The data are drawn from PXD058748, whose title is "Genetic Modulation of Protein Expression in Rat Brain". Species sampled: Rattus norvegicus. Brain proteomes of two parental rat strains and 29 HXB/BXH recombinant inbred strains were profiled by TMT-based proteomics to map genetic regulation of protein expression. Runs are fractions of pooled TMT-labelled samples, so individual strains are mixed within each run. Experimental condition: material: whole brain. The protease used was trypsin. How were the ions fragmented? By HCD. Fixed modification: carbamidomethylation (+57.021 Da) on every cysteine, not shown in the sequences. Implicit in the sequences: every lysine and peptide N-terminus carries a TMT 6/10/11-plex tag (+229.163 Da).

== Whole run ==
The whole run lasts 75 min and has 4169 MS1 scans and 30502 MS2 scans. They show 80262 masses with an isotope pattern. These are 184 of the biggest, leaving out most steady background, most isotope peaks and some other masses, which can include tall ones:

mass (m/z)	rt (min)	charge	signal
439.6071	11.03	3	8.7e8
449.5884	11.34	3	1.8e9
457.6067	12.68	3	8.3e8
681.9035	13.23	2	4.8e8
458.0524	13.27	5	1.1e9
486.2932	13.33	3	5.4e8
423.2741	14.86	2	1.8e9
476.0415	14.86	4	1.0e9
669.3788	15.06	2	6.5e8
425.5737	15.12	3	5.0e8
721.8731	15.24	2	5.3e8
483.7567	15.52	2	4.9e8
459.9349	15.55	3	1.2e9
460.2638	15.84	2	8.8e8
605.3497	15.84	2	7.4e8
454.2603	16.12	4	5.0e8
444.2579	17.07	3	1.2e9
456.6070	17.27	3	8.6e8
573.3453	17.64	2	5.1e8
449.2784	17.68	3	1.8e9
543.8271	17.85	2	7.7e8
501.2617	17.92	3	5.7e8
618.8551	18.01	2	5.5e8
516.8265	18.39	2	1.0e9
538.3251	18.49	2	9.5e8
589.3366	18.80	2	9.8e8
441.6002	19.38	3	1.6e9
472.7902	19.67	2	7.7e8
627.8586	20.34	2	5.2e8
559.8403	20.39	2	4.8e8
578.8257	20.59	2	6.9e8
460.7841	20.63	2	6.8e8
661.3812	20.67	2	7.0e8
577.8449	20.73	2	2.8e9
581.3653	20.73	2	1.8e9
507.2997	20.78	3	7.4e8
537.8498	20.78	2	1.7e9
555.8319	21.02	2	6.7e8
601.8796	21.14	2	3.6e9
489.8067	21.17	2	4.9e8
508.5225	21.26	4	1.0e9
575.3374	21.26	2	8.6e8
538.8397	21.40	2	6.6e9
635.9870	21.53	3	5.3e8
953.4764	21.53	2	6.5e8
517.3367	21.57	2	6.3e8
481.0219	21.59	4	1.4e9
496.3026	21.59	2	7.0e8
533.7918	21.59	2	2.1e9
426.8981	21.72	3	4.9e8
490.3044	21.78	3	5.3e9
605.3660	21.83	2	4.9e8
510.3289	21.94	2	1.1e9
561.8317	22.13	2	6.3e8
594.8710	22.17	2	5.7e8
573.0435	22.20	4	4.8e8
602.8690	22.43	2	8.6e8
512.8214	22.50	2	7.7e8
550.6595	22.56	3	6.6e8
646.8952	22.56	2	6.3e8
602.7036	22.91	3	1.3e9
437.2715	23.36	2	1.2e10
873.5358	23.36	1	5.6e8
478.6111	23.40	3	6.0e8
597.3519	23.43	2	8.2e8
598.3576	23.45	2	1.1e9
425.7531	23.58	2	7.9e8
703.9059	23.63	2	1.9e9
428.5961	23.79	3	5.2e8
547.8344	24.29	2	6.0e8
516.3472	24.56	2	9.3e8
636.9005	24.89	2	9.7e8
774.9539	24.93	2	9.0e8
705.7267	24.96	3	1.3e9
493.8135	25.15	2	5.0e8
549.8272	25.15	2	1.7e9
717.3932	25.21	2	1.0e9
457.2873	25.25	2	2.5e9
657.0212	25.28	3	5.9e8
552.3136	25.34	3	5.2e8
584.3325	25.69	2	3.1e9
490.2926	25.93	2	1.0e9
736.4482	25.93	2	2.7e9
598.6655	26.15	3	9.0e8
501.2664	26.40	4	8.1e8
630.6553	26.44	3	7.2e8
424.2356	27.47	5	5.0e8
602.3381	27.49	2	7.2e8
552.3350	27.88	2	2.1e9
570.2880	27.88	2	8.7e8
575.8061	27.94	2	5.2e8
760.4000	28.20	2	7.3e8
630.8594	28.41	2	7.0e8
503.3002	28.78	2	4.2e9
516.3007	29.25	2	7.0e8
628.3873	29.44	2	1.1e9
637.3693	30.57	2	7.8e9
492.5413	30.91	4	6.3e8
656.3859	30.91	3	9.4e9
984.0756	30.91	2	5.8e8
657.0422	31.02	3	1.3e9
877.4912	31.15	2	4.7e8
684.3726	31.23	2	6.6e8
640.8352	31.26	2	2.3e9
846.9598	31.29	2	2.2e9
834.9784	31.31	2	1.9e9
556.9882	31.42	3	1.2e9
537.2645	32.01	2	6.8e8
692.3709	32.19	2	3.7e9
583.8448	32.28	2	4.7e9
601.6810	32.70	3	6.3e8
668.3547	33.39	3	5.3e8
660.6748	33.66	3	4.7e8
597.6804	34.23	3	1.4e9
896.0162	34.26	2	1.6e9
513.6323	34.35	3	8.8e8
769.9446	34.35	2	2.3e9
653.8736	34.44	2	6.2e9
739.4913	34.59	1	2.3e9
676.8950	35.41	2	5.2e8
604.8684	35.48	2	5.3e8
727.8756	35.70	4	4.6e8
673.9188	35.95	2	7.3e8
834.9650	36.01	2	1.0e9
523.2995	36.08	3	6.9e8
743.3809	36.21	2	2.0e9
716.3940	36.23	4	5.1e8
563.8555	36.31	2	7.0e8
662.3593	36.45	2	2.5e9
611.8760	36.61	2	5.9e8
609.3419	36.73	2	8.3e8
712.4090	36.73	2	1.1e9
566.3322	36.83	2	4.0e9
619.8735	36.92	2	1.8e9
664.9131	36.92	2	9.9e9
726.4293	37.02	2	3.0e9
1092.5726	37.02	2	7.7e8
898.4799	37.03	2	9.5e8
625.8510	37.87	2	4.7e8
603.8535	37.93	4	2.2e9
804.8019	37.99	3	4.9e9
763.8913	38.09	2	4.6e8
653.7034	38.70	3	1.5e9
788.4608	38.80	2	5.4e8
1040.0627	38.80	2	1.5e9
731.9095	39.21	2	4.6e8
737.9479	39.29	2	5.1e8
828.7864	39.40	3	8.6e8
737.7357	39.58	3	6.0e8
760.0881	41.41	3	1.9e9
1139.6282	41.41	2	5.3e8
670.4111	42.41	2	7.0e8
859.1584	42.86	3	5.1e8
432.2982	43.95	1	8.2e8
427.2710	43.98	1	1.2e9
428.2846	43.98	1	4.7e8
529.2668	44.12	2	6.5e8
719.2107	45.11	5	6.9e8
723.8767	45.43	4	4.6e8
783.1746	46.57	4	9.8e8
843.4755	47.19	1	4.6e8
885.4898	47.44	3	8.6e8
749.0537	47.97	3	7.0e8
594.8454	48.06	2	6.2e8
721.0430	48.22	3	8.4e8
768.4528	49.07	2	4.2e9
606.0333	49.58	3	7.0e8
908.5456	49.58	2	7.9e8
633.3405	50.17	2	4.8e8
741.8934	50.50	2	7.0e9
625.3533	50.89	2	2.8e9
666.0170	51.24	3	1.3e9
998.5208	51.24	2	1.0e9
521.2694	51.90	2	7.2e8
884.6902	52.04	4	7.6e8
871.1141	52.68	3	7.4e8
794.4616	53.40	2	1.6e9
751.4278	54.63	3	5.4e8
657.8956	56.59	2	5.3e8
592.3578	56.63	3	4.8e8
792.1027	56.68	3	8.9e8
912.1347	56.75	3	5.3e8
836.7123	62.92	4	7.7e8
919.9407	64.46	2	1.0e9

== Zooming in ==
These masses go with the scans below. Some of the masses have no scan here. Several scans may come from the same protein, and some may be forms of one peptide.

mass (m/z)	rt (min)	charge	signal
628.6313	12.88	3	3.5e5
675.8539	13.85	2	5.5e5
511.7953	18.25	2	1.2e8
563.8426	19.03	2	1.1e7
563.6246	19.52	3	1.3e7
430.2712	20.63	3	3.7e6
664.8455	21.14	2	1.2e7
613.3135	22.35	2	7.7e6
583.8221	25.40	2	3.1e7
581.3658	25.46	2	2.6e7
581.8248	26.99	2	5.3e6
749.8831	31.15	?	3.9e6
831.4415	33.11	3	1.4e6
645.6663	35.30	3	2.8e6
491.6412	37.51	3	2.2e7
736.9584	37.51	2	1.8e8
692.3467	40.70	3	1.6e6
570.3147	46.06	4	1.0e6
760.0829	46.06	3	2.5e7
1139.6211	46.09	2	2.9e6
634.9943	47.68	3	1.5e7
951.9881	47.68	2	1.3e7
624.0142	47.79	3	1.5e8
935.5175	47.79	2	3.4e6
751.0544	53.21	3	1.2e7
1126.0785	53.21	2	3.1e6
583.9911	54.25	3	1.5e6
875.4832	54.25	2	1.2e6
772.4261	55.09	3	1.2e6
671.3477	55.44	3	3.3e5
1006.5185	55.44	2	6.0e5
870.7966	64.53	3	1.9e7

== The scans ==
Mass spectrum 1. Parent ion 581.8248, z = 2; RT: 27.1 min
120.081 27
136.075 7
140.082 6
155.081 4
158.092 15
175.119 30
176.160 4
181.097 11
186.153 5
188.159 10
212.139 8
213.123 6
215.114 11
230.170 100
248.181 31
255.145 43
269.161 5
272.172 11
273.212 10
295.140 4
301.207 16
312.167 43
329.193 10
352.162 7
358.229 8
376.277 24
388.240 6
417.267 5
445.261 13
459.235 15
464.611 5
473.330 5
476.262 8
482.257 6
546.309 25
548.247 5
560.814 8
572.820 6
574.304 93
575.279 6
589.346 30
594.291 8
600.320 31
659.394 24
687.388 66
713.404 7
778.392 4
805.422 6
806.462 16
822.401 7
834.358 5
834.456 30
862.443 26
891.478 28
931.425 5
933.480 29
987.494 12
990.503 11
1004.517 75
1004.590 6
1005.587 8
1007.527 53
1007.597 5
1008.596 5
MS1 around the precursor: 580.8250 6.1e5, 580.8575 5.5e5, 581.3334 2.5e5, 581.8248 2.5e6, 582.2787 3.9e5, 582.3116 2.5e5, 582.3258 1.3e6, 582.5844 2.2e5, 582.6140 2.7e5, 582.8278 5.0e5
Proposed sequence: AGSELFGPR
Estimated confidence: near certain
Protein: Cullin-9 (Cul9, A0A0G2K652)
Explained peaks:
- 230.170: tag ion
- 574.304: b4
- 687.388: b5
- 255.145: y2-NH3
- 312.167: y3-NH3
- 589.346: y5
- 834.456: b6
- 175.119: y1
- 891.478: b7
- 120.081: Imm-F
- 862.443: y8
- 546.309: a4
- 659.394: a5
- 806.462: a6
- 301.207: b1
- 158.092: y1-NH3
- 459.235: y4-NH3
- 445.261: b3
- 272.172: y2
- 273.212: a1
- 329.193: y3
- 476.262: y4
- 358.229: b2
- 572.820: parent-H2O^2+
- 805.422: y7
- 417.267: a3
- 155.081: internal GP

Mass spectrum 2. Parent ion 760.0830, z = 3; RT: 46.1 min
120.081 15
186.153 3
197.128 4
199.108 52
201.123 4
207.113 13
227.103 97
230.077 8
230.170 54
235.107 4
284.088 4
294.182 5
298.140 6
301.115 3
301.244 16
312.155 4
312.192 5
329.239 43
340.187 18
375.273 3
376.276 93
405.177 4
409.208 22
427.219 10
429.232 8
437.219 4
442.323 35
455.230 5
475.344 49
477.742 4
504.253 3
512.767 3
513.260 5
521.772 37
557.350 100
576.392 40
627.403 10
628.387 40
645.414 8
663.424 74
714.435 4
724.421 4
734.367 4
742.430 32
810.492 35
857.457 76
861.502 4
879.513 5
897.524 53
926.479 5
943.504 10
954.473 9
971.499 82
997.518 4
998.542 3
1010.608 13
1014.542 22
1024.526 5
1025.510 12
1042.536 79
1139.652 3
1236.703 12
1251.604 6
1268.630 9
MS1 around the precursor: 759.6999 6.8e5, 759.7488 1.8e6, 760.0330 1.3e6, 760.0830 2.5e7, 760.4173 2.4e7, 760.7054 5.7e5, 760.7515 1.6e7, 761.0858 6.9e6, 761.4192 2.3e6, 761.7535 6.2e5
Proposed sequence: VLDANDNAPEISFSTVK
Estimated confidence: near certain
Protein: Protocadherin 10 (Pcdh10, D3ZRX7)
Explained peaks:
- 557.350: b3
- 227.103: internal PE
- 376.276: y1
- 971.499: b7
- 1042.536: b8
- 857.457: b6
- 663.424: y4
- 230.170: tag ion
- 897.524: y6
- 199.108: internal PE-CO
- 475.344: y2
- 329.239: b1
- 576.392: y3
- 628.387: b4
- 442.323: b2
- 810.492: y5
- 742.430: b5
- 1014.542: a8
- 340.187: internal PEI
- 301.244: a1
- 120.081: Imm-F
- 207.113: internal SF-CO
- 1010.608: y7
- 1025.510: b8-NH3
- 1236.703: y9
- 943.504: a7
- 427.219: internal PEIS
- 954.473: b7-NH3
- 1268.630: b10
- 230.077: internal ND
- 645.414: y4-H2O
- 1251.604: b10-NH3
- 298.140: internal APE
- 1024.526: b8-H2O
- 879.513: y6-H2O
- 201.123: internal IS
- 714.435: a5
- 235.107: internal SF
- 724.421: b5-H2O
- 1139.652: y8
- 301.115: internal DAN

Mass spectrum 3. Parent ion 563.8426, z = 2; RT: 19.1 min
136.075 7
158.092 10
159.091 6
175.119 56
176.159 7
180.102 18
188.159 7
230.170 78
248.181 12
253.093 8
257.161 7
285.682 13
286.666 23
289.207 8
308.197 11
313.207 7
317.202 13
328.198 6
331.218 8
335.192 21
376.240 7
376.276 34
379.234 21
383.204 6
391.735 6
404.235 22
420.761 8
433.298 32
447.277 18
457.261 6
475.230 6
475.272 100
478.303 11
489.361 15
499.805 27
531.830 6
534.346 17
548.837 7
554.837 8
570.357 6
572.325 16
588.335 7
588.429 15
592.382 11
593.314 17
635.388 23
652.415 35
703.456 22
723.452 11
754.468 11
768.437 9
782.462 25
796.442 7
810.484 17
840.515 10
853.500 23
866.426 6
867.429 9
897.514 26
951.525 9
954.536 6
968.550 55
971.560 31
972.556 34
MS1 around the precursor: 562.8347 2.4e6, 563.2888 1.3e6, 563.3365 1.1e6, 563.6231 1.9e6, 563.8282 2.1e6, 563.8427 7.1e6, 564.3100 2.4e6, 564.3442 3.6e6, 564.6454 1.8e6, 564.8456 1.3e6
Proposed sequence: SSAPPLAVR
Estimated confidence: near certain
Protein: Proline rich 36 (Prr36, D3ZUH5)
Explained peaks:
- 475.272: b3
- 230.170: tag ion
- 175.119: y1
- 652.415: y6
- 782.462: b6
- 635.388: y6-NH3
- 853.500: b7
- 404.235: b2
- 379.234: internal APPL
- 447.277: a3
- 810.484: y8
- 572.325: b4
- 317.202: b1
- 754.468: a6
- 723.452: y7
- 478.303: internal PPLAV
- 308.197: internal PPL
- 158.092: y1-NH3
- 554.837: parent-H2O^2+
- 289.207: a1
- 376.240: a2
- 257.161: y2-NH3
- 457.261: b3-H2O
- 328.198: y3-NH3

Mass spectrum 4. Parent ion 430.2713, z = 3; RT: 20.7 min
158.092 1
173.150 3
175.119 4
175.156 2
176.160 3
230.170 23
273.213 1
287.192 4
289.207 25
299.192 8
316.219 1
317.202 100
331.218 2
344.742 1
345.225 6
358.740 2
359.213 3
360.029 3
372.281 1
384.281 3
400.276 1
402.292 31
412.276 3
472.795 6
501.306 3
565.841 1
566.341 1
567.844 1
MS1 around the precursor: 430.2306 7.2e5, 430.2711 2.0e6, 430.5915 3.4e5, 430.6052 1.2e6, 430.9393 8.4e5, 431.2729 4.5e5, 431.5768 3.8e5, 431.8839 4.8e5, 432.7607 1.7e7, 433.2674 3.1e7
Proposed sequence: KELDGLR
Estimated confidence: likely
Competing matches: EDKLGIR (long shot)
Protein: Ras-related protein Rab-15 (Rab15, P35289), if the peptide is right
Explained peaks, taking the likeliest candidate:
- 230.170: tag ion
- 345.225: y3
- 472.795: b4^2+
- 175.119: y1
- 501.306: b5^2+
- 358.740: b2^2+
- 158.092: y1-NH3

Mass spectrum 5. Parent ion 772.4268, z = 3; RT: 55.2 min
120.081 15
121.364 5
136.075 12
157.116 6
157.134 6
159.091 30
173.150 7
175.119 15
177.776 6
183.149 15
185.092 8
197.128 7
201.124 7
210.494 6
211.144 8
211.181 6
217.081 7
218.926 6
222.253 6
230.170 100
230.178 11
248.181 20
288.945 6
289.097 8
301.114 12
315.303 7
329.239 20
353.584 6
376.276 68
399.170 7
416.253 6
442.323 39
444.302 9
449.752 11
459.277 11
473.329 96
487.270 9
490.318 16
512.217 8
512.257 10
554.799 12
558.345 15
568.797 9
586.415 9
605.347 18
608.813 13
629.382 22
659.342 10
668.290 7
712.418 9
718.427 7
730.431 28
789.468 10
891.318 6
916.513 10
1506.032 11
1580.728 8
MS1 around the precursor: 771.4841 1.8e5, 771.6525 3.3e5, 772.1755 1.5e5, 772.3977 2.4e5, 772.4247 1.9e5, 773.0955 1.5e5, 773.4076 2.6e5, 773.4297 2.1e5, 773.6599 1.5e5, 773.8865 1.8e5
Proposed sequence: TQVATWANDALEAELPK
Estimated confidence: near certain
Protein: RNA binding motif protein 19 (Rbm19, A0ABK0LLW4)
Explained peaks:
- 230.170: tag ion
- 473.329: y2
- 376.276: y1
- 159.091: Imm-W
- 730.431: b5
- 629.382: b4
- 558.345: b3
- 301.114: internal AND
- 459.277: b2
- 916.513: b6
- 586.415: y3
- 712.418: b5-H2O

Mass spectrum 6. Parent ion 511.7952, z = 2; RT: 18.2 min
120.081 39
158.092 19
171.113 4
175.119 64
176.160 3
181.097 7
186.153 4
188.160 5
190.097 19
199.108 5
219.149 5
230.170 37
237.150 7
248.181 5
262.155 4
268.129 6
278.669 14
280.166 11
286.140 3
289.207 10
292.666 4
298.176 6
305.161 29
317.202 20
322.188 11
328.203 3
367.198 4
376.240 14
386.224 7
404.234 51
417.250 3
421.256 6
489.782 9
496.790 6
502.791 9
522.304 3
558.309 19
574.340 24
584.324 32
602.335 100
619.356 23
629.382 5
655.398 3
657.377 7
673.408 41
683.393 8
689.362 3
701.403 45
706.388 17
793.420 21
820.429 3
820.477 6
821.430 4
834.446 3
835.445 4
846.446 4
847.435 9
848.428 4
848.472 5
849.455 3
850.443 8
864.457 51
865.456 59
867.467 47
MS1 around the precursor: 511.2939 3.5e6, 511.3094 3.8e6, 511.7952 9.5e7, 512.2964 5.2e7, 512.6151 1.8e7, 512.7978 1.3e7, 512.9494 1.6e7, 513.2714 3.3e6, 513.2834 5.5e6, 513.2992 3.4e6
Proposed sequence: SSPTVFR
Estimated confidence: very likely
Protein: Complement C3 (C3, P01026)
Explained peaks:
- 602.335: b4
- 175.119: y1
- 404.234: b2
- 701.403: b5
- 673.408: a5
- 120.081: Imm-F
- 230.170: tag ion
- 584.324: b4-H2O
- 305.161: y2-NH3
- 574.340: a4
- 619.356: y5
- 317.202: b1
- 158.092: y1-NH3
- 706.388: y6
- 376.240: a2
- 280.166: internal PTV-H2O
- 322.188: y2
- 289.207: a1
- 502.791: parent-H2O^2+
- 683.393: b5-H2O
- 181.097: internal PT-H2O
- 386.224: b2-H2O
- 298.176: internal PTV
- 820.477: a6
- 268.129: internal SPT-H2O
- 421.256: y3
- 199.108: internal PT
- 848.472: b6
- 171.113: internal PT-CO
- 689.362: y6-NH3
- 286.140: internal SPT
- 522.304: y4

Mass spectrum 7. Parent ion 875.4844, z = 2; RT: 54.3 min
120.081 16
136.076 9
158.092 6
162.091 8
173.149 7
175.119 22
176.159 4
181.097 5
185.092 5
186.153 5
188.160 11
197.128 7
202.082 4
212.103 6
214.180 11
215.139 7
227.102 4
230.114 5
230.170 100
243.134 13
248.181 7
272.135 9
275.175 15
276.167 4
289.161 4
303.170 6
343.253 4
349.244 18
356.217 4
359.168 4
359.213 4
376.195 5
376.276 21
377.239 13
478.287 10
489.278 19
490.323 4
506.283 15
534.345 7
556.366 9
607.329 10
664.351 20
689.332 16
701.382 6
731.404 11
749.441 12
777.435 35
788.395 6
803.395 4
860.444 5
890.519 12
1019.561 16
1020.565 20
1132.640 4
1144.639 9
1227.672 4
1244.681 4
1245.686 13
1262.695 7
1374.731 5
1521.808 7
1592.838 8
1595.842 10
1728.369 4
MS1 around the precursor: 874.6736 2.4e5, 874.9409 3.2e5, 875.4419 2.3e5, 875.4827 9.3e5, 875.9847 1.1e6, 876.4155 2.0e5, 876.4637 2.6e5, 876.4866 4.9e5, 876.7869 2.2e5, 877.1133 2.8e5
Proposed sequence: FETGLIELELSNR
Estimated confidence: near certain
Protein: Bridge-like lipid transfer protein family member 1 (Bltp1, F1LVK0)
Explained peaks:
- 230.170: tag ion
- 777.435: b5
- 175.119: y1
- 664.351: b4
- 489.278: y4
- 349.244: a1
- 120.081: Imm-F
- 1019.561: b7
- 506.283: b2
- 377.239: b1
- 890.519: b6
- 749.441: a5
- 731.404: y6
- 478.287: a2
- 607.329: b3
- 272.135: y2-NH3
- 158.092: y1-NH3
- 376.195: y3
- 860.444: y7
- 1132.640: b8
- 289.161: y2
- 359.168: y3-NH3
- 1244.681: y11
- 356.217: internal LIE

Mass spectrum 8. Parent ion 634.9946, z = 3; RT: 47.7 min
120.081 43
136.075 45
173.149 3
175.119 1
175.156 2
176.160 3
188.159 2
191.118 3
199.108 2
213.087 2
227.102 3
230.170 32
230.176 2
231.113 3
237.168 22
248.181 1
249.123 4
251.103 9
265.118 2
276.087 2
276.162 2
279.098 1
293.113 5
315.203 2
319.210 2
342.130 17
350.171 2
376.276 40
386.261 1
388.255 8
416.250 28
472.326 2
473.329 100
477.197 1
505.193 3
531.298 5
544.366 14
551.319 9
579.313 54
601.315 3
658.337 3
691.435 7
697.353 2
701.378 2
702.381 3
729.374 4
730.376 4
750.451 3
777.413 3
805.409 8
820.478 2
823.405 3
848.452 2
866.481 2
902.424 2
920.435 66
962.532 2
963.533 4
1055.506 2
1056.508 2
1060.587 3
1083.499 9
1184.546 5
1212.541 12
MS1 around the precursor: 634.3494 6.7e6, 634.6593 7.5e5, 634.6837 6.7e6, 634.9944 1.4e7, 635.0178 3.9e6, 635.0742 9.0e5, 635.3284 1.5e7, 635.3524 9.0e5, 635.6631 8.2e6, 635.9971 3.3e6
Proposed sequence: WYPEDYEFAPK
Estimated confidence: near certain
Protein: Oligoribonuclease, mitochondrial (Rexo2, Q5U1X1)
Explained peaks:
- 473.329: y2
- 920.435: b5
- 579.313: b2
- 136.075: Imm-Y
- 120.081: Imm-F
- 376.276: y1
- 230.170: tag ion
- 416.250: b1
- 237.168: y2^2+
- 342.130: internal PED
- 544.366: y3
- 1212.541: b7
- 1083.499: b6
- 251.103: internal DY-CO
- 551.319: a2
- 805.409: b4
- 388.255: a1
- 691.435: y4
- 293.113: internal YE
- 1184.546: a7
- 227.102: internal PE
- 505.193: internal YPED
- 777.413: a4
- 1056.508: a6 isotope
- 199.108: internal PE-CO
- 820.478: y5
- 1055.506: a6
- 265.118: internal YE-CO
- 902.424: b5-H2O
- 279.098: internal DY

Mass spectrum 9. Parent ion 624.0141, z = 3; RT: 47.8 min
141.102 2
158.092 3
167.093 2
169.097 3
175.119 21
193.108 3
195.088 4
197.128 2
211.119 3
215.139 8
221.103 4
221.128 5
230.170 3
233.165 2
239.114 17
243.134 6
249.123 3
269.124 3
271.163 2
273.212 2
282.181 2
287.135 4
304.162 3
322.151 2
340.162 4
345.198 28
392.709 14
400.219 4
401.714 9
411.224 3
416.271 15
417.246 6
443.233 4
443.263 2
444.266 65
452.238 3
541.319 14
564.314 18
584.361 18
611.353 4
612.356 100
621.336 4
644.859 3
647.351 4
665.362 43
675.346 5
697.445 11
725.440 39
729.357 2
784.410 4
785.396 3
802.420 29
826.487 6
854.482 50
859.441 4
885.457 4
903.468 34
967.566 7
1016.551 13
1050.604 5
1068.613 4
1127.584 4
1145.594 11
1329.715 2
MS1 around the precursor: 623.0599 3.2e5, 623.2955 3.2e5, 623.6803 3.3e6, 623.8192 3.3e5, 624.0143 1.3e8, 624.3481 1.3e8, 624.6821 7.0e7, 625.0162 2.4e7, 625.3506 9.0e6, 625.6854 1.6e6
Proposed sequence: DVPAIEITHTFLER
Estimated confidence: near certain
Protein: Amine oxidase [flavin-containing] A (Maoa, P21396)
Explained peaks:
- 612.356: b4
- 444.266: b2
- 854.482: b6
- 665.362: y5
- 725.440: b5
- 903.468: y7
- 802.420: y6
- 345.198: b1
- 175.119: y1
- 584.361: a4
- 564.314: y4
- 239.114: internal TH
- 416.271: a2
- 392.709: y6-H2O^2+
- 541.319: b3
- 1016.551: y8
- 1145.594: y9
- 697.445: a5
- 401.714: y6^2+
- 215.139: internal IT
- 967.566: b7
- 243.134: internal IE
- 826.487: a6
- 417.246: y3
- 221.128: internal TF-CO
- 1050.604: b8-H2O
- 400.219: y3-NH3
- 287.135: y2-NH3
- 443.233: y7-H2O^2+
- 885.457: y7-H2O
- 340.162: internal THT
- 784.410: y6-H2O
- 647.351: y5-H2O
- 1068.613: b8
- 1127.584: y9-H2O
- 621.336: y10-NH3^2+
- 221.103: internal TH-H2O
- 411.224: internal PAIE
- 169.097: internal PA
- 644.859: b10-H2O^2+
- 230.170: tag ion
- 249.123: internal TF
- 304.162: y2
- 211.119: internal TH-CO
- 785.396: y6-NH3
- 158.092: y1-NH3
- 452.238: y7^2+
- 322.151: internal THT-H2O
- 282.181: internal PAI
- 1329.715: y11
- 197.128: internal VP
- 141.102: internal PA-CO

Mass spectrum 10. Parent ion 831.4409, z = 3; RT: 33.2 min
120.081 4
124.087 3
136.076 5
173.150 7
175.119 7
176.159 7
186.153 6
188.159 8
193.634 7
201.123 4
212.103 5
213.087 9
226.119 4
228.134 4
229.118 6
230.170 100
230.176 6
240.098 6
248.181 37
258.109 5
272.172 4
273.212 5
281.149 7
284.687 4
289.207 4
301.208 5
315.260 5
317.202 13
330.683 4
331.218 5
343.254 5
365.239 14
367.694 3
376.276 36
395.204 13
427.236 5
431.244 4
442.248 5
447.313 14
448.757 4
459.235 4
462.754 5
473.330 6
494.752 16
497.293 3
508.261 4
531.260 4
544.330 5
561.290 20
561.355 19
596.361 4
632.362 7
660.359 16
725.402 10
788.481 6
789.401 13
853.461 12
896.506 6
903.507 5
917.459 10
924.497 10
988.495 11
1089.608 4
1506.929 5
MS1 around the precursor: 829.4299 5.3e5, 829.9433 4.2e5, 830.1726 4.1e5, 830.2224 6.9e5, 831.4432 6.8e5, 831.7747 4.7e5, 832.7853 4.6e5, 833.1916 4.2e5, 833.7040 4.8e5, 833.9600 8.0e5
Proposed sequence: SPM(ox)VEQAVQTSSVDNLNAK
Estimated confidence: near certain
Protein: LSM family member 14B (Lsm14b, A0A0G2JZY0)
Explained peaks:
- 230.170: tag ion
- 376.276: y1
- 561.290: b3
- 561.355: y3
- 660.359: b4
- 447.313: y2
- 317.202: b1
- 789.401: b5
- 853.461: b6-CH4SO
- 988.495: b7
- 725.402: b5-CH4SO
- 924.497: b7-CH4SO
- 917.459: b6
- 632.362: a4
- 788.481: y5
- 544.330: y3-NH3
- 903.507: y6
- 289.207: a1
- 596.361: b4-CH4SO
- 1089.608: y8
- 497.293: b3-CH4SO

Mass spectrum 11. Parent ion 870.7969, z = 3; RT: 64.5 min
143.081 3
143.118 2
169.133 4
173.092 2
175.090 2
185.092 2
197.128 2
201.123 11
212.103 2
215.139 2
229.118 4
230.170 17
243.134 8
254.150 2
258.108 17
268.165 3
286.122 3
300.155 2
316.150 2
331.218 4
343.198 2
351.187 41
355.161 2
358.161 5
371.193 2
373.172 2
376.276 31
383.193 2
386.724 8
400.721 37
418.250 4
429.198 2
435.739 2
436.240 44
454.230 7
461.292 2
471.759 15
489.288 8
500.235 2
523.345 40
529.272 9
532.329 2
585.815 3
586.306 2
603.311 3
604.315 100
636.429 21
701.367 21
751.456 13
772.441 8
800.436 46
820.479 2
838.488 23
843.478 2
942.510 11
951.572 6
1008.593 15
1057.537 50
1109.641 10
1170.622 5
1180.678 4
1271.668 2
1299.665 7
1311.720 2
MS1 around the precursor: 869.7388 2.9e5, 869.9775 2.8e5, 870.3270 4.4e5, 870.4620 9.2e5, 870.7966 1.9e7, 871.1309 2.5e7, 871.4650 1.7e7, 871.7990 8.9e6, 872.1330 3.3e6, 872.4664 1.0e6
Proposed sequence: TSADPVAADLEMATGLSDIFK
Estimated confidence: near certain
Protein: Coiled-coil domain-containing protein 127 (Ccdc127, Q6PEB9)
Explained peaks:
- 604.315: b4
- 1057.537: b9
- 800.436: b6
- 523.345: y2
- 376.276: y1
- 838.488: y5
- 636.429: y3
- 701.367: b5
- 258.108: internal AAD
- 230.170: tag ion
- 1008.593: y7
- 751.456: y4
- 942.510: b8
- 201.123: internal LS
- 1109.641: y8
- 489.288: b3
- 772.441: a6
- 243.134: internal LE
- 1299.665: b11
- 454.230: internal PVAAD
- 951.572: y6
- 1170.622: b10
- 358.161: internal DLE
- 169.133: internal PV-CO
- 229.118: internal DL
- 1180.678: y9
- 418.250: b2
- 331.218: b1
- 268.165: internal PVA
- 143.081: internal AA
- 586.306: b4-H2O
- 300.155: internal ADL
- 429.198: internal ADLE
- 173.092: internal AT
- 343.198: internal ATGL
- 820.479: y5-H2O
- 461.292: a3
- 371.193: internal AADL
- 1311.720: y10
- 316.150: internal LSD
- 197.128: internal PV
- 373.172: internal GLSD
- 215.139: internal LE-CO
- 383.193: internal ADPV
- 1271.668: a11

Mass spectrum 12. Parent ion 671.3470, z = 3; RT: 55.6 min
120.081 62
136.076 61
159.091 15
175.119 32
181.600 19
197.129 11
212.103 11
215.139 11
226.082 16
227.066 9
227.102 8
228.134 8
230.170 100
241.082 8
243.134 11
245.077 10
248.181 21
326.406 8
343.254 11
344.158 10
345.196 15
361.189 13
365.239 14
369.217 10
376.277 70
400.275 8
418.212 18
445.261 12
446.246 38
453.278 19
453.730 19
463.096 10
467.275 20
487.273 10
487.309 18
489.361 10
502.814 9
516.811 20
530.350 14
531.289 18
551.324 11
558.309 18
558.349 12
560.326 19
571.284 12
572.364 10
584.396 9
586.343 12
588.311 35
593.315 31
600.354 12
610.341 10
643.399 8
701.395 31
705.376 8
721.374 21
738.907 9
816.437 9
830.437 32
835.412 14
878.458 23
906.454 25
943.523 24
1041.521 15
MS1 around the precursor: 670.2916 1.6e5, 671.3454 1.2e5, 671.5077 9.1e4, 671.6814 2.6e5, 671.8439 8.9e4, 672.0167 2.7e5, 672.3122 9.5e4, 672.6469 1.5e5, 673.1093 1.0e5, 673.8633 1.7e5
Proposed sequence: TDFQNAYIELGGLGER
Estimated confidence: near certain
Protein: Sodium/potassium-transporting ATPase subunit alpha-4 (Atp1a4, Q64541)
Explained peaks:
- 230.170: tag ion
- 120.081: Imm-F
- 136.076: Imm-Y
- 446.246: b2
- 588.311: y6
- 830.437: y8
- 175.119: y1
- 593.315: b3
- 701.395: y7
- 906.454: b6
- 943.523: y9
- 878.458: a6
- 721.374: b4
- 531.289: y5
- 835.412: b5
- 571.284: y6-NH3
- 344.158: y3-NH3
- 228.134: internal LGG

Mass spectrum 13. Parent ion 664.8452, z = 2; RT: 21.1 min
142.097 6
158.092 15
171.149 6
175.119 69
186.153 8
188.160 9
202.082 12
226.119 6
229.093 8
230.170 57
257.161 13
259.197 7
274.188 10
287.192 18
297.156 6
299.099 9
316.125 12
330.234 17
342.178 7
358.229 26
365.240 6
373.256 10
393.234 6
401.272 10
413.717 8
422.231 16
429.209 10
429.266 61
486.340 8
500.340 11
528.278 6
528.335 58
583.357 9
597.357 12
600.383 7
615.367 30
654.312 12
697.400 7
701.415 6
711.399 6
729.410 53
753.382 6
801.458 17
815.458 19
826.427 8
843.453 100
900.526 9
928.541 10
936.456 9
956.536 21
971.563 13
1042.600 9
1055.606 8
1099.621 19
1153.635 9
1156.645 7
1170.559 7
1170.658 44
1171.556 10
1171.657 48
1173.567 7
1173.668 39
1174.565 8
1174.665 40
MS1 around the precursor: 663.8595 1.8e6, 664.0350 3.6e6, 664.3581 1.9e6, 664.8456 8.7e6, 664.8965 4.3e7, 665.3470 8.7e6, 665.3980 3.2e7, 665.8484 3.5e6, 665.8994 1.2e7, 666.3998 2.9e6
Proposed sequence: YTCVSGSGLR
Estimated confidence: very likely
Protein: Mast/stem cell growth factor receptor (Kit, Q63116)
Explained peaks:
- 175.119: y1
- 230.170: tag ion
- 158.092: y1-NH3
- 654.312: b3
- 936.456: y9
- 365.240: a1
- 753.382: b4
- 393.234: b1

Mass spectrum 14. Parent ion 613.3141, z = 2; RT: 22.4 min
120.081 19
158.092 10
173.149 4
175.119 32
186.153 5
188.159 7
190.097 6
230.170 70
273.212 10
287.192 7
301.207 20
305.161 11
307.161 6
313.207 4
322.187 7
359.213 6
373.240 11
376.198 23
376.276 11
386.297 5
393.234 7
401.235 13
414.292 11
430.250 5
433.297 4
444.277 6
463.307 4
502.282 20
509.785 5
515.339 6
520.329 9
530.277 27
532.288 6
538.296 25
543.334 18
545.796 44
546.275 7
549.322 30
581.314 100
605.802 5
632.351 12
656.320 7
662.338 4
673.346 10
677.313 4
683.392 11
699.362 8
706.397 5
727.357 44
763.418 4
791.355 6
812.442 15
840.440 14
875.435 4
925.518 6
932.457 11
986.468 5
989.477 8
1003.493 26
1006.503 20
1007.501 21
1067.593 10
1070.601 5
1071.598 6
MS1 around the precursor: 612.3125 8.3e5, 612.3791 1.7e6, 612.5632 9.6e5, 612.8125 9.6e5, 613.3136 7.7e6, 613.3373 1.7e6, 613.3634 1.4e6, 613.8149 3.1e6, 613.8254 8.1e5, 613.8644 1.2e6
Proposed sequence: GNEM(ox)NLFR
Estimated confidence: near certain
Protein: Protocadherin 10 (Pcdh10, D3ZRX7)
Explained peaks:
- 581.314: parent-CH4SO^2+
- 230.170: tag ion
- 727.357: b5-CH4SO
- 175.119: y1
- 530.277: b3
- 502.282: a3
- 120.081: Imm-F
- 840.440: b6-CH4SO
- 401.235: b2
- 632.351: y5-CH4SO
- 305.161: y2-NH3
- 373.240: a2
- 158.092: y1-NH3
- 322.187: y2
- 287.192: b1
- 532.288: y4-NH3
- 791.355: b5
- 677.313: b4
- 875.435: y7-CH4SO
Another precursor seems to contribute: ALEYGSK (2+), giving y1 376.276, b2 414.292, y2 463.307, y3 520.329, b3 543.334, y4 683.392, b4 706.397, b5 763.418, y6 925.518

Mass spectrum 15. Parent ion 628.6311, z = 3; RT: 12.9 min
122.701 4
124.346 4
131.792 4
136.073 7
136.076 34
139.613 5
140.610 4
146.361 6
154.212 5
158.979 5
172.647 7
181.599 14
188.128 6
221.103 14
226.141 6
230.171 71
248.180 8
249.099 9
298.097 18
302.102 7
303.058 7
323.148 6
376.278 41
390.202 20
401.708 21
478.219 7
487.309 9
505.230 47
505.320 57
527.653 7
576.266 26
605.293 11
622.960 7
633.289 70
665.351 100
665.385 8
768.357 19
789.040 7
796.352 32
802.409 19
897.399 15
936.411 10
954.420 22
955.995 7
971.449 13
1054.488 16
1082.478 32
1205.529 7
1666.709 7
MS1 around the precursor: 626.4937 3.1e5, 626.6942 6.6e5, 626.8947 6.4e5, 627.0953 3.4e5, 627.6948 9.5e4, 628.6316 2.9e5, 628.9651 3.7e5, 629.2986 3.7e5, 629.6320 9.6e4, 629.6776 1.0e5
Proposed sequence: CDAGYTGQHCEK
Estimated confidence: near certain
Protein: Transmembrane protein with EGF-like and two follistatin-like domains 2 (Tmeff2, A0A8I6GGQ4)
Explained peaks:
- 665.351: y3
- 230.171: tag ion
- 633.289: b4
- 505.320: y2
- 505.230: b2
- 376.278: y1
- 136.076: Imm-Y
- 796.352: b5
- 1082.478: b8
- 576.266: b3
- 954.420: b7
- 401.708: y4^2+
- 390.202: b1
- 768.357: a5
- 802.409: y4
- 298.097: internal HC
- 1054.488: a8
- 897.399: b6
- 605.293: a4
- 936.411: b7-H2O
- 487.309: y2-H2O
- 622.960: parent-NH3^3+
- 323.148: internal GQH

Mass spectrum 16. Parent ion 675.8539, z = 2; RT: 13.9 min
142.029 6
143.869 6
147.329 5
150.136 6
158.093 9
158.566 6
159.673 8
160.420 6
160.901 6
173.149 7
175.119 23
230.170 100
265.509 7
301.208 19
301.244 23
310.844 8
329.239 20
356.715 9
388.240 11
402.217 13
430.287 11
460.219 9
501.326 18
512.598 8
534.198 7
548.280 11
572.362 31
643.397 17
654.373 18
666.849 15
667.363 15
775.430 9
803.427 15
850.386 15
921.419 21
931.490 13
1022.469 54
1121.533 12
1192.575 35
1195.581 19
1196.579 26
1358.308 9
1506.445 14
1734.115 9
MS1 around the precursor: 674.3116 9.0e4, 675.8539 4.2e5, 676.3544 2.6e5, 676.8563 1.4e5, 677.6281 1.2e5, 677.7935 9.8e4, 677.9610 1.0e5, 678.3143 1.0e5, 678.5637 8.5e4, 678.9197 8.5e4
Proposed sequence: VTAAACAGASSR
Estimated confidence: near certain
Protein: Proline rich 36 (Prr36, D3ZUH5)
Explained peaks:
- 230.170: tag ion
- 1022.469: y11
- 572.362: b4
- 301.244: a1
- 175.119: y1
- 921.419: y10
- 329.239: b1
- 501.326: b3
- 643.397: b5
- 850.386: y9
- 803.427: b6
- 666.849: parent-H2O^2+
- 931.490: b8
- 548.280: y6
- 430.287: b2
- 460.219: y5-NH3
- 775.430: a6
- 158.093: y1-NH3

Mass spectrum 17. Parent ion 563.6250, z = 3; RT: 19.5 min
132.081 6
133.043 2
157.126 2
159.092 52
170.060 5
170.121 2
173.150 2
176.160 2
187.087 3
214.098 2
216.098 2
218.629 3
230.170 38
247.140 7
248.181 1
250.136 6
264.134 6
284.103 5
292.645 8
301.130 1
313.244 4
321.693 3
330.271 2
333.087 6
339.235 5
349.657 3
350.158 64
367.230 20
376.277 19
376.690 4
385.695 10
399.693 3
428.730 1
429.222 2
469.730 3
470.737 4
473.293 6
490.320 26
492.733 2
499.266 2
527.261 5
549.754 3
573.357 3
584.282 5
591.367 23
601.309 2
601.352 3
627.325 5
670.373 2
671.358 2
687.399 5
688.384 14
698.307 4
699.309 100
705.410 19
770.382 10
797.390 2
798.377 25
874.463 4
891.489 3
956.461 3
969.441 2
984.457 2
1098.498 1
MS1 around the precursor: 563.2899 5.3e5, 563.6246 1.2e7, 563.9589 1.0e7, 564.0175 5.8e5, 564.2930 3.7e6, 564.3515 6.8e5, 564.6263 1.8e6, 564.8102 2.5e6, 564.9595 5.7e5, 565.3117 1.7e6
Proposed sequence: HCGDVWNTNK
Estimated confidence: near certain
Protein: Coiled-coil domain-containing protein 127 (Ccdc127, Q6PEB9)
Explained peaks:
- 699.309: b4
- 350.158: b4^2+
- 159.092: Imm-W
- 230.170: tag ion
- 490.320: y2
- 798.377: b5
- 591.367: y3
- 367.230: b1
- 376.277: y1
- 705.410: y4
- 688.384: y4-NH3
- 770.382: a5
- 292.645: b3^2+
- 473.293: y2-NH3
- 333.087: internal CGD
- 264.134: b2^2+
- 527.261: b2
- 339.235: a1
- 687.399: y4-H2O
- 584.282: b3
- 874.463: y5-NH3
- 399.693: b5^2+
- 956.461: a6
- 891.489: y5
- 549.754: b7^2+
- 573.357: y3-H2O
- 984.457: b6
- 499.266: a2
- 492.733: b6^2+
- 133.043: Imm-C(cam)
- 216.098: internal NT
- 1098.498: b7
- 301.130: internal WN

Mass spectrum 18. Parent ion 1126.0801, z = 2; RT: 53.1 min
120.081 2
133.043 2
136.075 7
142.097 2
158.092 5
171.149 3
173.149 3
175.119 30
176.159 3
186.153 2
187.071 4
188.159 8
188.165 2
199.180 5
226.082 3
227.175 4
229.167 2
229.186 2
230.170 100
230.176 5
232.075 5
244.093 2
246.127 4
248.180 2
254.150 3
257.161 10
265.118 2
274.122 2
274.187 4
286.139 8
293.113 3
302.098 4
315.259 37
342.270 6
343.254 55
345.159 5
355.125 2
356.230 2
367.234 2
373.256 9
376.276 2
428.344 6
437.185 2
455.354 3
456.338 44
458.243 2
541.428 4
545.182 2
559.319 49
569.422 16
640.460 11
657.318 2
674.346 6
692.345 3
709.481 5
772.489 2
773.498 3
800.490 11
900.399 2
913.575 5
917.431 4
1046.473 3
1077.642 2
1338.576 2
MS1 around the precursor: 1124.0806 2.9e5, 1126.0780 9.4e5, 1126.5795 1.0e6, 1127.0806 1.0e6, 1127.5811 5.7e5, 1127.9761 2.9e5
Proposed sequence: ILIACLYEENEDGEVVR
Estimated confidence: near certain
Protein: Vesicular inhibitory amino acid transporter (Slc32a1, O35458)
Explained peaks:
- 230.170: tag ion
- 343.254: b1
- 559.319: y5
- 456.338: b2
- 315.259: a1
- 175.119: y1
- 569.422: b3
- 640.460: b4
- 800.490: b5
- 257.161: y2-NH3
- 373.256: y3
- 286.139: internal GEV
- 136.075: Imm-Y
- 428.344: a2
- 674.346: y6
- 345.159: internal IAC
- 158.092: y1-NH3
- 199.180: internal LI-CO
- 232.075: internal AC
- 913.575: b6
- 187.071: internal GE
- 246.127: internal CL-CO
- 227.175: internal LI
- 917.431: y8
- 541.428: a3
- 302.098: internal EDG
- 274.187: y2
- 293.113: internal YE
- 226.082: internal EN-H2O
- 1046.473: y9
- 437.185: internal CLY
- 265.118: internal YE-CO
- 657.318: y6-NH3
- 274.122: internal CL
- 133.043: Imm-C(cam)
- 356.230: y3-NH3
- 1338.576: y11
- 244.093: internal EN
- 458.243: internal LIAC
- 900.399: y8-NH3

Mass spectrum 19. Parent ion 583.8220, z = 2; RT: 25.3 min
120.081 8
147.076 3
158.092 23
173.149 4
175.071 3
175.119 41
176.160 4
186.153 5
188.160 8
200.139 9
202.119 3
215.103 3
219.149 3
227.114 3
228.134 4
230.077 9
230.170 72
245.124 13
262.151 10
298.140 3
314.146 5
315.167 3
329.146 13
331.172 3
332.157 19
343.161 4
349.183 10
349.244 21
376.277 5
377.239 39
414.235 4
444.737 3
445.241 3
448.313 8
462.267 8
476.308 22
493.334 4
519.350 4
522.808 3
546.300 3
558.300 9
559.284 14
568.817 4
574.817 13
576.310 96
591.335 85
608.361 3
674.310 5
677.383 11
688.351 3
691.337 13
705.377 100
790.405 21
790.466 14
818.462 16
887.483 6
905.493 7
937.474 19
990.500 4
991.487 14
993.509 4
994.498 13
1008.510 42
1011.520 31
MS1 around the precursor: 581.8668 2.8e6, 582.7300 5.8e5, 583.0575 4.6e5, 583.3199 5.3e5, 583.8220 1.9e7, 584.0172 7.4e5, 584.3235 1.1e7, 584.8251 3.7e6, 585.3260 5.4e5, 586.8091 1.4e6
Proposed sequence: FVDNISSR
Estimated confidence: near certain
Protein: Small ribosomal subunit protein mS27 (Mrps27, D4A3E8)
Explained peaks:
- 705.377: b4
- 576.310: y5
- 591.335: b3
- 230.170: tag ion
- 175.119: y1
- 377.239: b1
- 158.092: y1-NH3
- 476.308: b2
- 790.405: y7
- 349.244: a1
- 332.157: y3-NH3
- 818.462: b5
- 790.466: a5
- 559.284: y5-NH3
- 574.817: parent-H2O^2+
- 245.124: y2-NH3
- 329.146: internal VDN
- 691.337: y6
- 677.383: a4
- 262.151: y2
- 349.183: y3
- 230.077: internal DN
- 200.139: internal NI-CO
- 558.300: y5-H2O
- 448.313: a2
- 462.267: y4
- 120.081: Imm-F
- 905.493: b6
- 887.483: b6-H2O
- 674.310: y6-NH3
- 343.161: internal DNI
- 228.134: internal NI
- 147.076: internal SS-CO
- 315.167: internal NIS
- 445.241: y4-NH3
- 331.172: y3-H2O
- 175.071: internal SS
- 688.351: b4-NH3
- 215.103: internal VD

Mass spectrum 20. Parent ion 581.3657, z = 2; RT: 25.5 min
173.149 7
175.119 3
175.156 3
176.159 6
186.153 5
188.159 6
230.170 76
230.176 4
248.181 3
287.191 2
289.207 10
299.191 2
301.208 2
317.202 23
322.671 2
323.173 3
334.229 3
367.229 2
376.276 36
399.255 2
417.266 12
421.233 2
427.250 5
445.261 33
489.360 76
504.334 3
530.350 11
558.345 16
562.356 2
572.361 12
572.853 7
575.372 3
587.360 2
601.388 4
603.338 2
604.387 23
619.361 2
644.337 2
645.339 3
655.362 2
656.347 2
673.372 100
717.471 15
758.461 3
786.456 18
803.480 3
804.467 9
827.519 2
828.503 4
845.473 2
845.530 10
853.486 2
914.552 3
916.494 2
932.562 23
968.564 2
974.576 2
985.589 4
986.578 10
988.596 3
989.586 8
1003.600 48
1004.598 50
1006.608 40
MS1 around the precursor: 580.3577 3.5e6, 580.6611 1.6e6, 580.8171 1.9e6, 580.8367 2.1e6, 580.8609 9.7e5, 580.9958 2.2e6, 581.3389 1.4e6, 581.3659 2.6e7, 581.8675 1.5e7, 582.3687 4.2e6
Proposed sequence: SGAIDIK
Estimated confidence: long shot
Explained peaks:
- 673.372: b5
- 230.170: tag ion
- 489.360: y2
- 376.276: y1
- 445.261: b3
- 317.202: b1
- 604.387: y3
- 786.456: b6
- 558.345: b4
- 717.471: y4
- 572.361: parent-H2O^2+
- 417.266: a3
- 530.350: a4
- 289.207: a1
- 845.530: y6
- 572.853: parent-NH3^2+
- 427.250: b3-H2O
- 828.503: y6-NH3
- 758.461: a6
- 655.362: b5-H2O
- 587.360: y3-NH3
- 827.519: y6-H2O

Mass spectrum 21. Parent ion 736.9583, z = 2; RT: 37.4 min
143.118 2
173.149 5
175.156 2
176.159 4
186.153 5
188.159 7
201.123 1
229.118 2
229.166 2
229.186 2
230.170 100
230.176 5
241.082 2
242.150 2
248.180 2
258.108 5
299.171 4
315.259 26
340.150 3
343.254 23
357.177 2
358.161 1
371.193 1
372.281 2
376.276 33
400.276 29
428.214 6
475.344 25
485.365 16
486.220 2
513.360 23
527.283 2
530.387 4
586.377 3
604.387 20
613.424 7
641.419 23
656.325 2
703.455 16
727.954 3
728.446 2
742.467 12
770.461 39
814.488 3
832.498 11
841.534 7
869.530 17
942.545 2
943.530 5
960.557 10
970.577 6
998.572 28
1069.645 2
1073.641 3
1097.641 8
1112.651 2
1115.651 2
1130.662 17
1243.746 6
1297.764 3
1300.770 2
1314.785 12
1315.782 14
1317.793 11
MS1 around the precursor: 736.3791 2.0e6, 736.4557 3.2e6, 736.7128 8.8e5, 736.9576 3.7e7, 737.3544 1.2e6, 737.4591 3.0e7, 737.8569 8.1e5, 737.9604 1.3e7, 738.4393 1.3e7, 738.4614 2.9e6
Proposed sequence: IGLQEVEVK
Estimated confidence: near certain
Protein: Complement C3 (C3, P01026)
Explained peaks:
- 230.170: tag ion
- 770.461: b5
- 376.276: y1
- 400.276: b2
- 998.572: b7
- 315.259: a1
- 475.344: y2
- 641.419: b4
- 343.254: b1
- 513.360: b3
- 604.387: y3
- 869.530: b6
- 1130.662: y8
- 485.365: a3
- 703.455: y4
- 742.467: a5
- 832.498: y5
- 960.557: y6
- 1097.641: b8
- 613.424: a4
- 841.534: a6
- 970.577: a7
- 428.214: internal GLQE
- 258.108: internal QE
- 943.530: y6-NH3
- 299.171: internal GLQ
- 1073.641: y7
- 586.377: y3-H2O
- 814.488: y5-H2O
- 727.954: parent-H2O^2+
- 340.150: internal EVE-H2O
- 357.177: internal QEV
- 1069.645: a8
- 728.446: parent-NH3^2+
- 942.545: y6-H2O
- 486.220: internal QEVE
- 242.150: internal LQ
- 372.281: a2
- 229.118: internal EV
- 1112.651: y8-H2O
- 358.161: internal EVE
- 371.193: internal LQE
- 201.123: internal EV-CO

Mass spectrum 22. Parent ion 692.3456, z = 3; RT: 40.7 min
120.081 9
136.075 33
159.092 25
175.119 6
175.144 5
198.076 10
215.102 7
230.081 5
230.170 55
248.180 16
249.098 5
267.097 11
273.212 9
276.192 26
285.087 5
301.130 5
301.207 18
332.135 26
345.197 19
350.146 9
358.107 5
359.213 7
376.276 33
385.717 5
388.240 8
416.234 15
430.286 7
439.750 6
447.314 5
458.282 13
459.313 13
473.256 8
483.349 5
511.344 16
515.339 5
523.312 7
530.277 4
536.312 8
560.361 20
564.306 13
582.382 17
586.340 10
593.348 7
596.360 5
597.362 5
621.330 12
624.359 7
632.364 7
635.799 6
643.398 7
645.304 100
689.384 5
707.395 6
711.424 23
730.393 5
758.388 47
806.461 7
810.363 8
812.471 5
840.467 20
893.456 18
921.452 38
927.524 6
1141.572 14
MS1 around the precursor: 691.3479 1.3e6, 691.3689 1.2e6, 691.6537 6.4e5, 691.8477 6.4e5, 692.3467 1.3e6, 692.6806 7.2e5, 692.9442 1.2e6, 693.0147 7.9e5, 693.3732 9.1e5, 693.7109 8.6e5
Proposed sequence: APLAEEWDYM(ox)TM(ox)K
Estimated confidence: near certain
Protein: Amine oxidase [flavin-containing] B (Maob, P19643)
Explained peaks:
- 230.170: tag ion
- 136.075: Imm-Y
- 376.276: y1
- 159.092: Imm-W
- 711.424: b5
- 840.467: b6
- 560.361: y3-CH4SO
- 301.207: b1
- 582.382: b4
- 511.344: b3
- 1141.572: b8
- 459.313: y2-CH4SO
- 273.212: a1
- 624.359: y3
- 523.312: y2
- 707.395: y4-CH4SO
- 812.471: a6
- 483.349: a3

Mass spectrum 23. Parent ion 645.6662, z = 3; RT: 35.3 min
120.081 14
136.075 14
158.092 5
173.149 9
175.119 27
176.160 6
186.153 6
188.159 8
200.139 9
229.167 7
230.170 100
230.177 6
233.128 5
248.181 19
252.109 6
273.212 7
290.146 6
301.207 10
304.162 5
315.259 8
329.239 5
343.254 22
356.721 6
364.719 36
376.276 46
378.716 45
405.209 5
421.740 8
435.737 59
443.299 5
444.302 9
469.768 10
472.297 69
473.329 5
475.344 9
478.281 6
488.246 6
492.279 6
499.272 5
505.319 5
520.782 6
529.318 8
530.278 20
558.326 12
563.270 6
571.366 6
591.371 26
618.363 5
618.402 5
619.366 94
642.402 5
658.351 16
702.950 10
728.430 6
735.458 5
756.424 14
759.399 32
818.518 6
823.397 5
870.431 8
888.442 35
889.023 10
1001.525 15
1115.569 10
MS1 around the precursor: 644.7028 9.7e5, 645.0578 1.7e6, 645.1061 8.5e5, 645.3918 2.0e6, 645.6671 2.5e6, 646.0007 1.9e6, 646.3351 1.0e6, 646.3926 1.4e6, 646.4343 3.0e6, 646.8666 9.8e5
Proposed sequence: LEFHNIETGIM(ox)TER
Estimated confidence: near certain
Protein: Neurexin-2 (Nrxn2, Q63374)
Explained peaks:
- 230.170: tag ion
- 619.366: b3
- 472.297: b2
- 435.737: b5^2+
- 378.716: b4^2+
- 888.442: y8-CH4SO
- 759.399: y7-CH4SO
- 175.119: y1
- 591.371: a3
- 343.254: b1
- 658.351: y6-CH4SO
- 1001.525: y9-CH4SO
- 756.424: b4
- 120.081: Imm-F
- 1115.569: y10-CH4SO
- 444.302: a2
- 315.259: a1
- 728.430: a4
- 488.246: y4-CH4SO
- 492.279: b6^2+
- 252.109: internal HN
- 304.162: y2
- 158.092: y1-NH3
- 405.209: y3
- 823.397: y7

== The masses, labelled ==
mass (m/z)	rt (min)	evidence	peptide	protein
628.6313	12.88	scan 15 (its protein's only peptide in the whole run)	CDAGYTGQHCEK	Tmeff2 (rests on one peptide)
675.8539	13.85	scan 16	VTAAACAGASSR	Prr36
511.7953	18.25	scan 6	SSPTVFR	C3
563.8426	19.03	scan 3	SSAPPLAVR	Prr36
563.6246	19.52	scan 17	HCGDVWNTNK	Ccdc127
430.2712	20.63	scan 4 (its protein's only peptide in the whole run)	KELDGLR (uncertain)	Rab15, if the peptide is right (rests on one peptide)
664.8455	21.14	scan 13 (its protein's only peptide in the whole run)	YTCVSGSGLR	Kit (rests on one peptide)
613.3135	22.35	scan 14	GNEM(ox)NLFR	Pcdh10
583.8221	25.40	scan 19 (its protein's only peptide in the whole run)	FVDNISSR	Mrps27 (rests on one peptide)
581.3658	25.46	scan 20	SGAIDIK (only a guess)	-
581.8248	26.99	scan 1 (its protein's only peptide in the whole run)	AGSELFGPR	Cul9 (rests on one peptide)
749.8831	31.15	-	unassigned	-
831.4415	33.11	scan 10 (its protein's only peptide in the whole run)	SPM(ox)VEQAVQTSSVDNLNAK	Lsm14b (rests on one peptide)
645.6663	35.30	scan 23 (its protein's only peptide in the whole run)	LEFHNIETGIM(ox)TER	Nrxn2 (rests on one peptide)
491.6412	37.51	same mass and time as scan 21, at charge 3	IGLQEVEVK	C3
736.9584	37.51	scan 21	IGLQEVEVK	C3
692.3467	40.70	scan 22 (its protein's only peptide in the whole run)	APLAEEWDYM(ox)TM(ox)K	Maob (rests on one peptide)
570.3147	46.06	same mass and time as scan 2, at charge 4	VLDANDNAPEISFSTVK	Pcdh10
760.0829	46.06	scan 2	VLDANDNAPEISFSTVK	Pcdh10
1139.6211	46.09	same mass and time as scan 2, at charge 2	VLDANDNAPEISFSTVK	Pcdh10
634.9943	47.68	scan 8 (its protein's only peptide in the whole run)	WYPEDYEFAPK	Rexo2 (rests on one peptide)
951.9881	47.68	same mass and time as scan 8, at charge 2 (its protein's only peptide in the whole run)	WYPEDYEFAPK	Rexo2 (rests on one peptide)
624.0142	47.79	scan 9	DVPAIEITHTFLER	Maoa
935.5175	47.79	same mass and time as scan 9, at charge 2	DVPAIEITHTFLER	Maoa
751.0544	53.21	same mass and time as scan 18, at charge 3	ILIACLYEENEDGEVVR	Slc32a1
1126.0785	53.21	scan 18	ILIACLYEENEDGEVVR	Slc32a1
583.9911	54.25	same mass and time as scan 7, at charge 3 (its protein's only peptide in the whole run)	FETGLIELELSNR	Bltp1 (rests on one peptide)
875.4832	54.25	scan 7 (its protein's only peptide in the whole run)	FETGLIELELSNR	Bltp1 (rests on one peptide)
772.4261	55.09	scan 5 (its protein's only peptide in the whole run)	TQVATWANDALEAELPK	Rbm19 (rests on one peptide)
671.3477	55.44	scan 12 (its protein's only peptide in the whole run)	TDFQNAYIELGGLGER	Atp1a4 (rests on one peptide)
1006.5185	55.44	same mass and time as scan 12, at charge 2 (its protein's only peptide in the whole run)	TDFQNAYIELGGLGER	Atp1a4 (rests on one peptide)
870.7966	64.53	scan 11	TSADPVAADLEMATGLSDIFK	Ccdc127

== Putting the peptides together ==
- Scans 2 and 14: 2 peptides of Protocadherin 10 (Pcdh10, D3ZRX7). These scans cover residues 348-364 and 623-630 of its 1088 residues.
- Scans 3 and 16: 2 peptides of Proline rich 36 (Prr36, D3ZUH5). These scans cover residues 896-904 and 959-970 of its 1079 residues.
- Scans 6 and 21: 2 peptides of Complement C3 (C3, P01026). These scans cover residues 905-913 and 1304-1310 of its 1663 residues.
- Scans 11 and 17: 2 peptides of Coiled-coil domain-containing protein 127 (Ccdc127, Q6PEB9). These scans cover residues 194-214 and 218-227 of its 260 residues.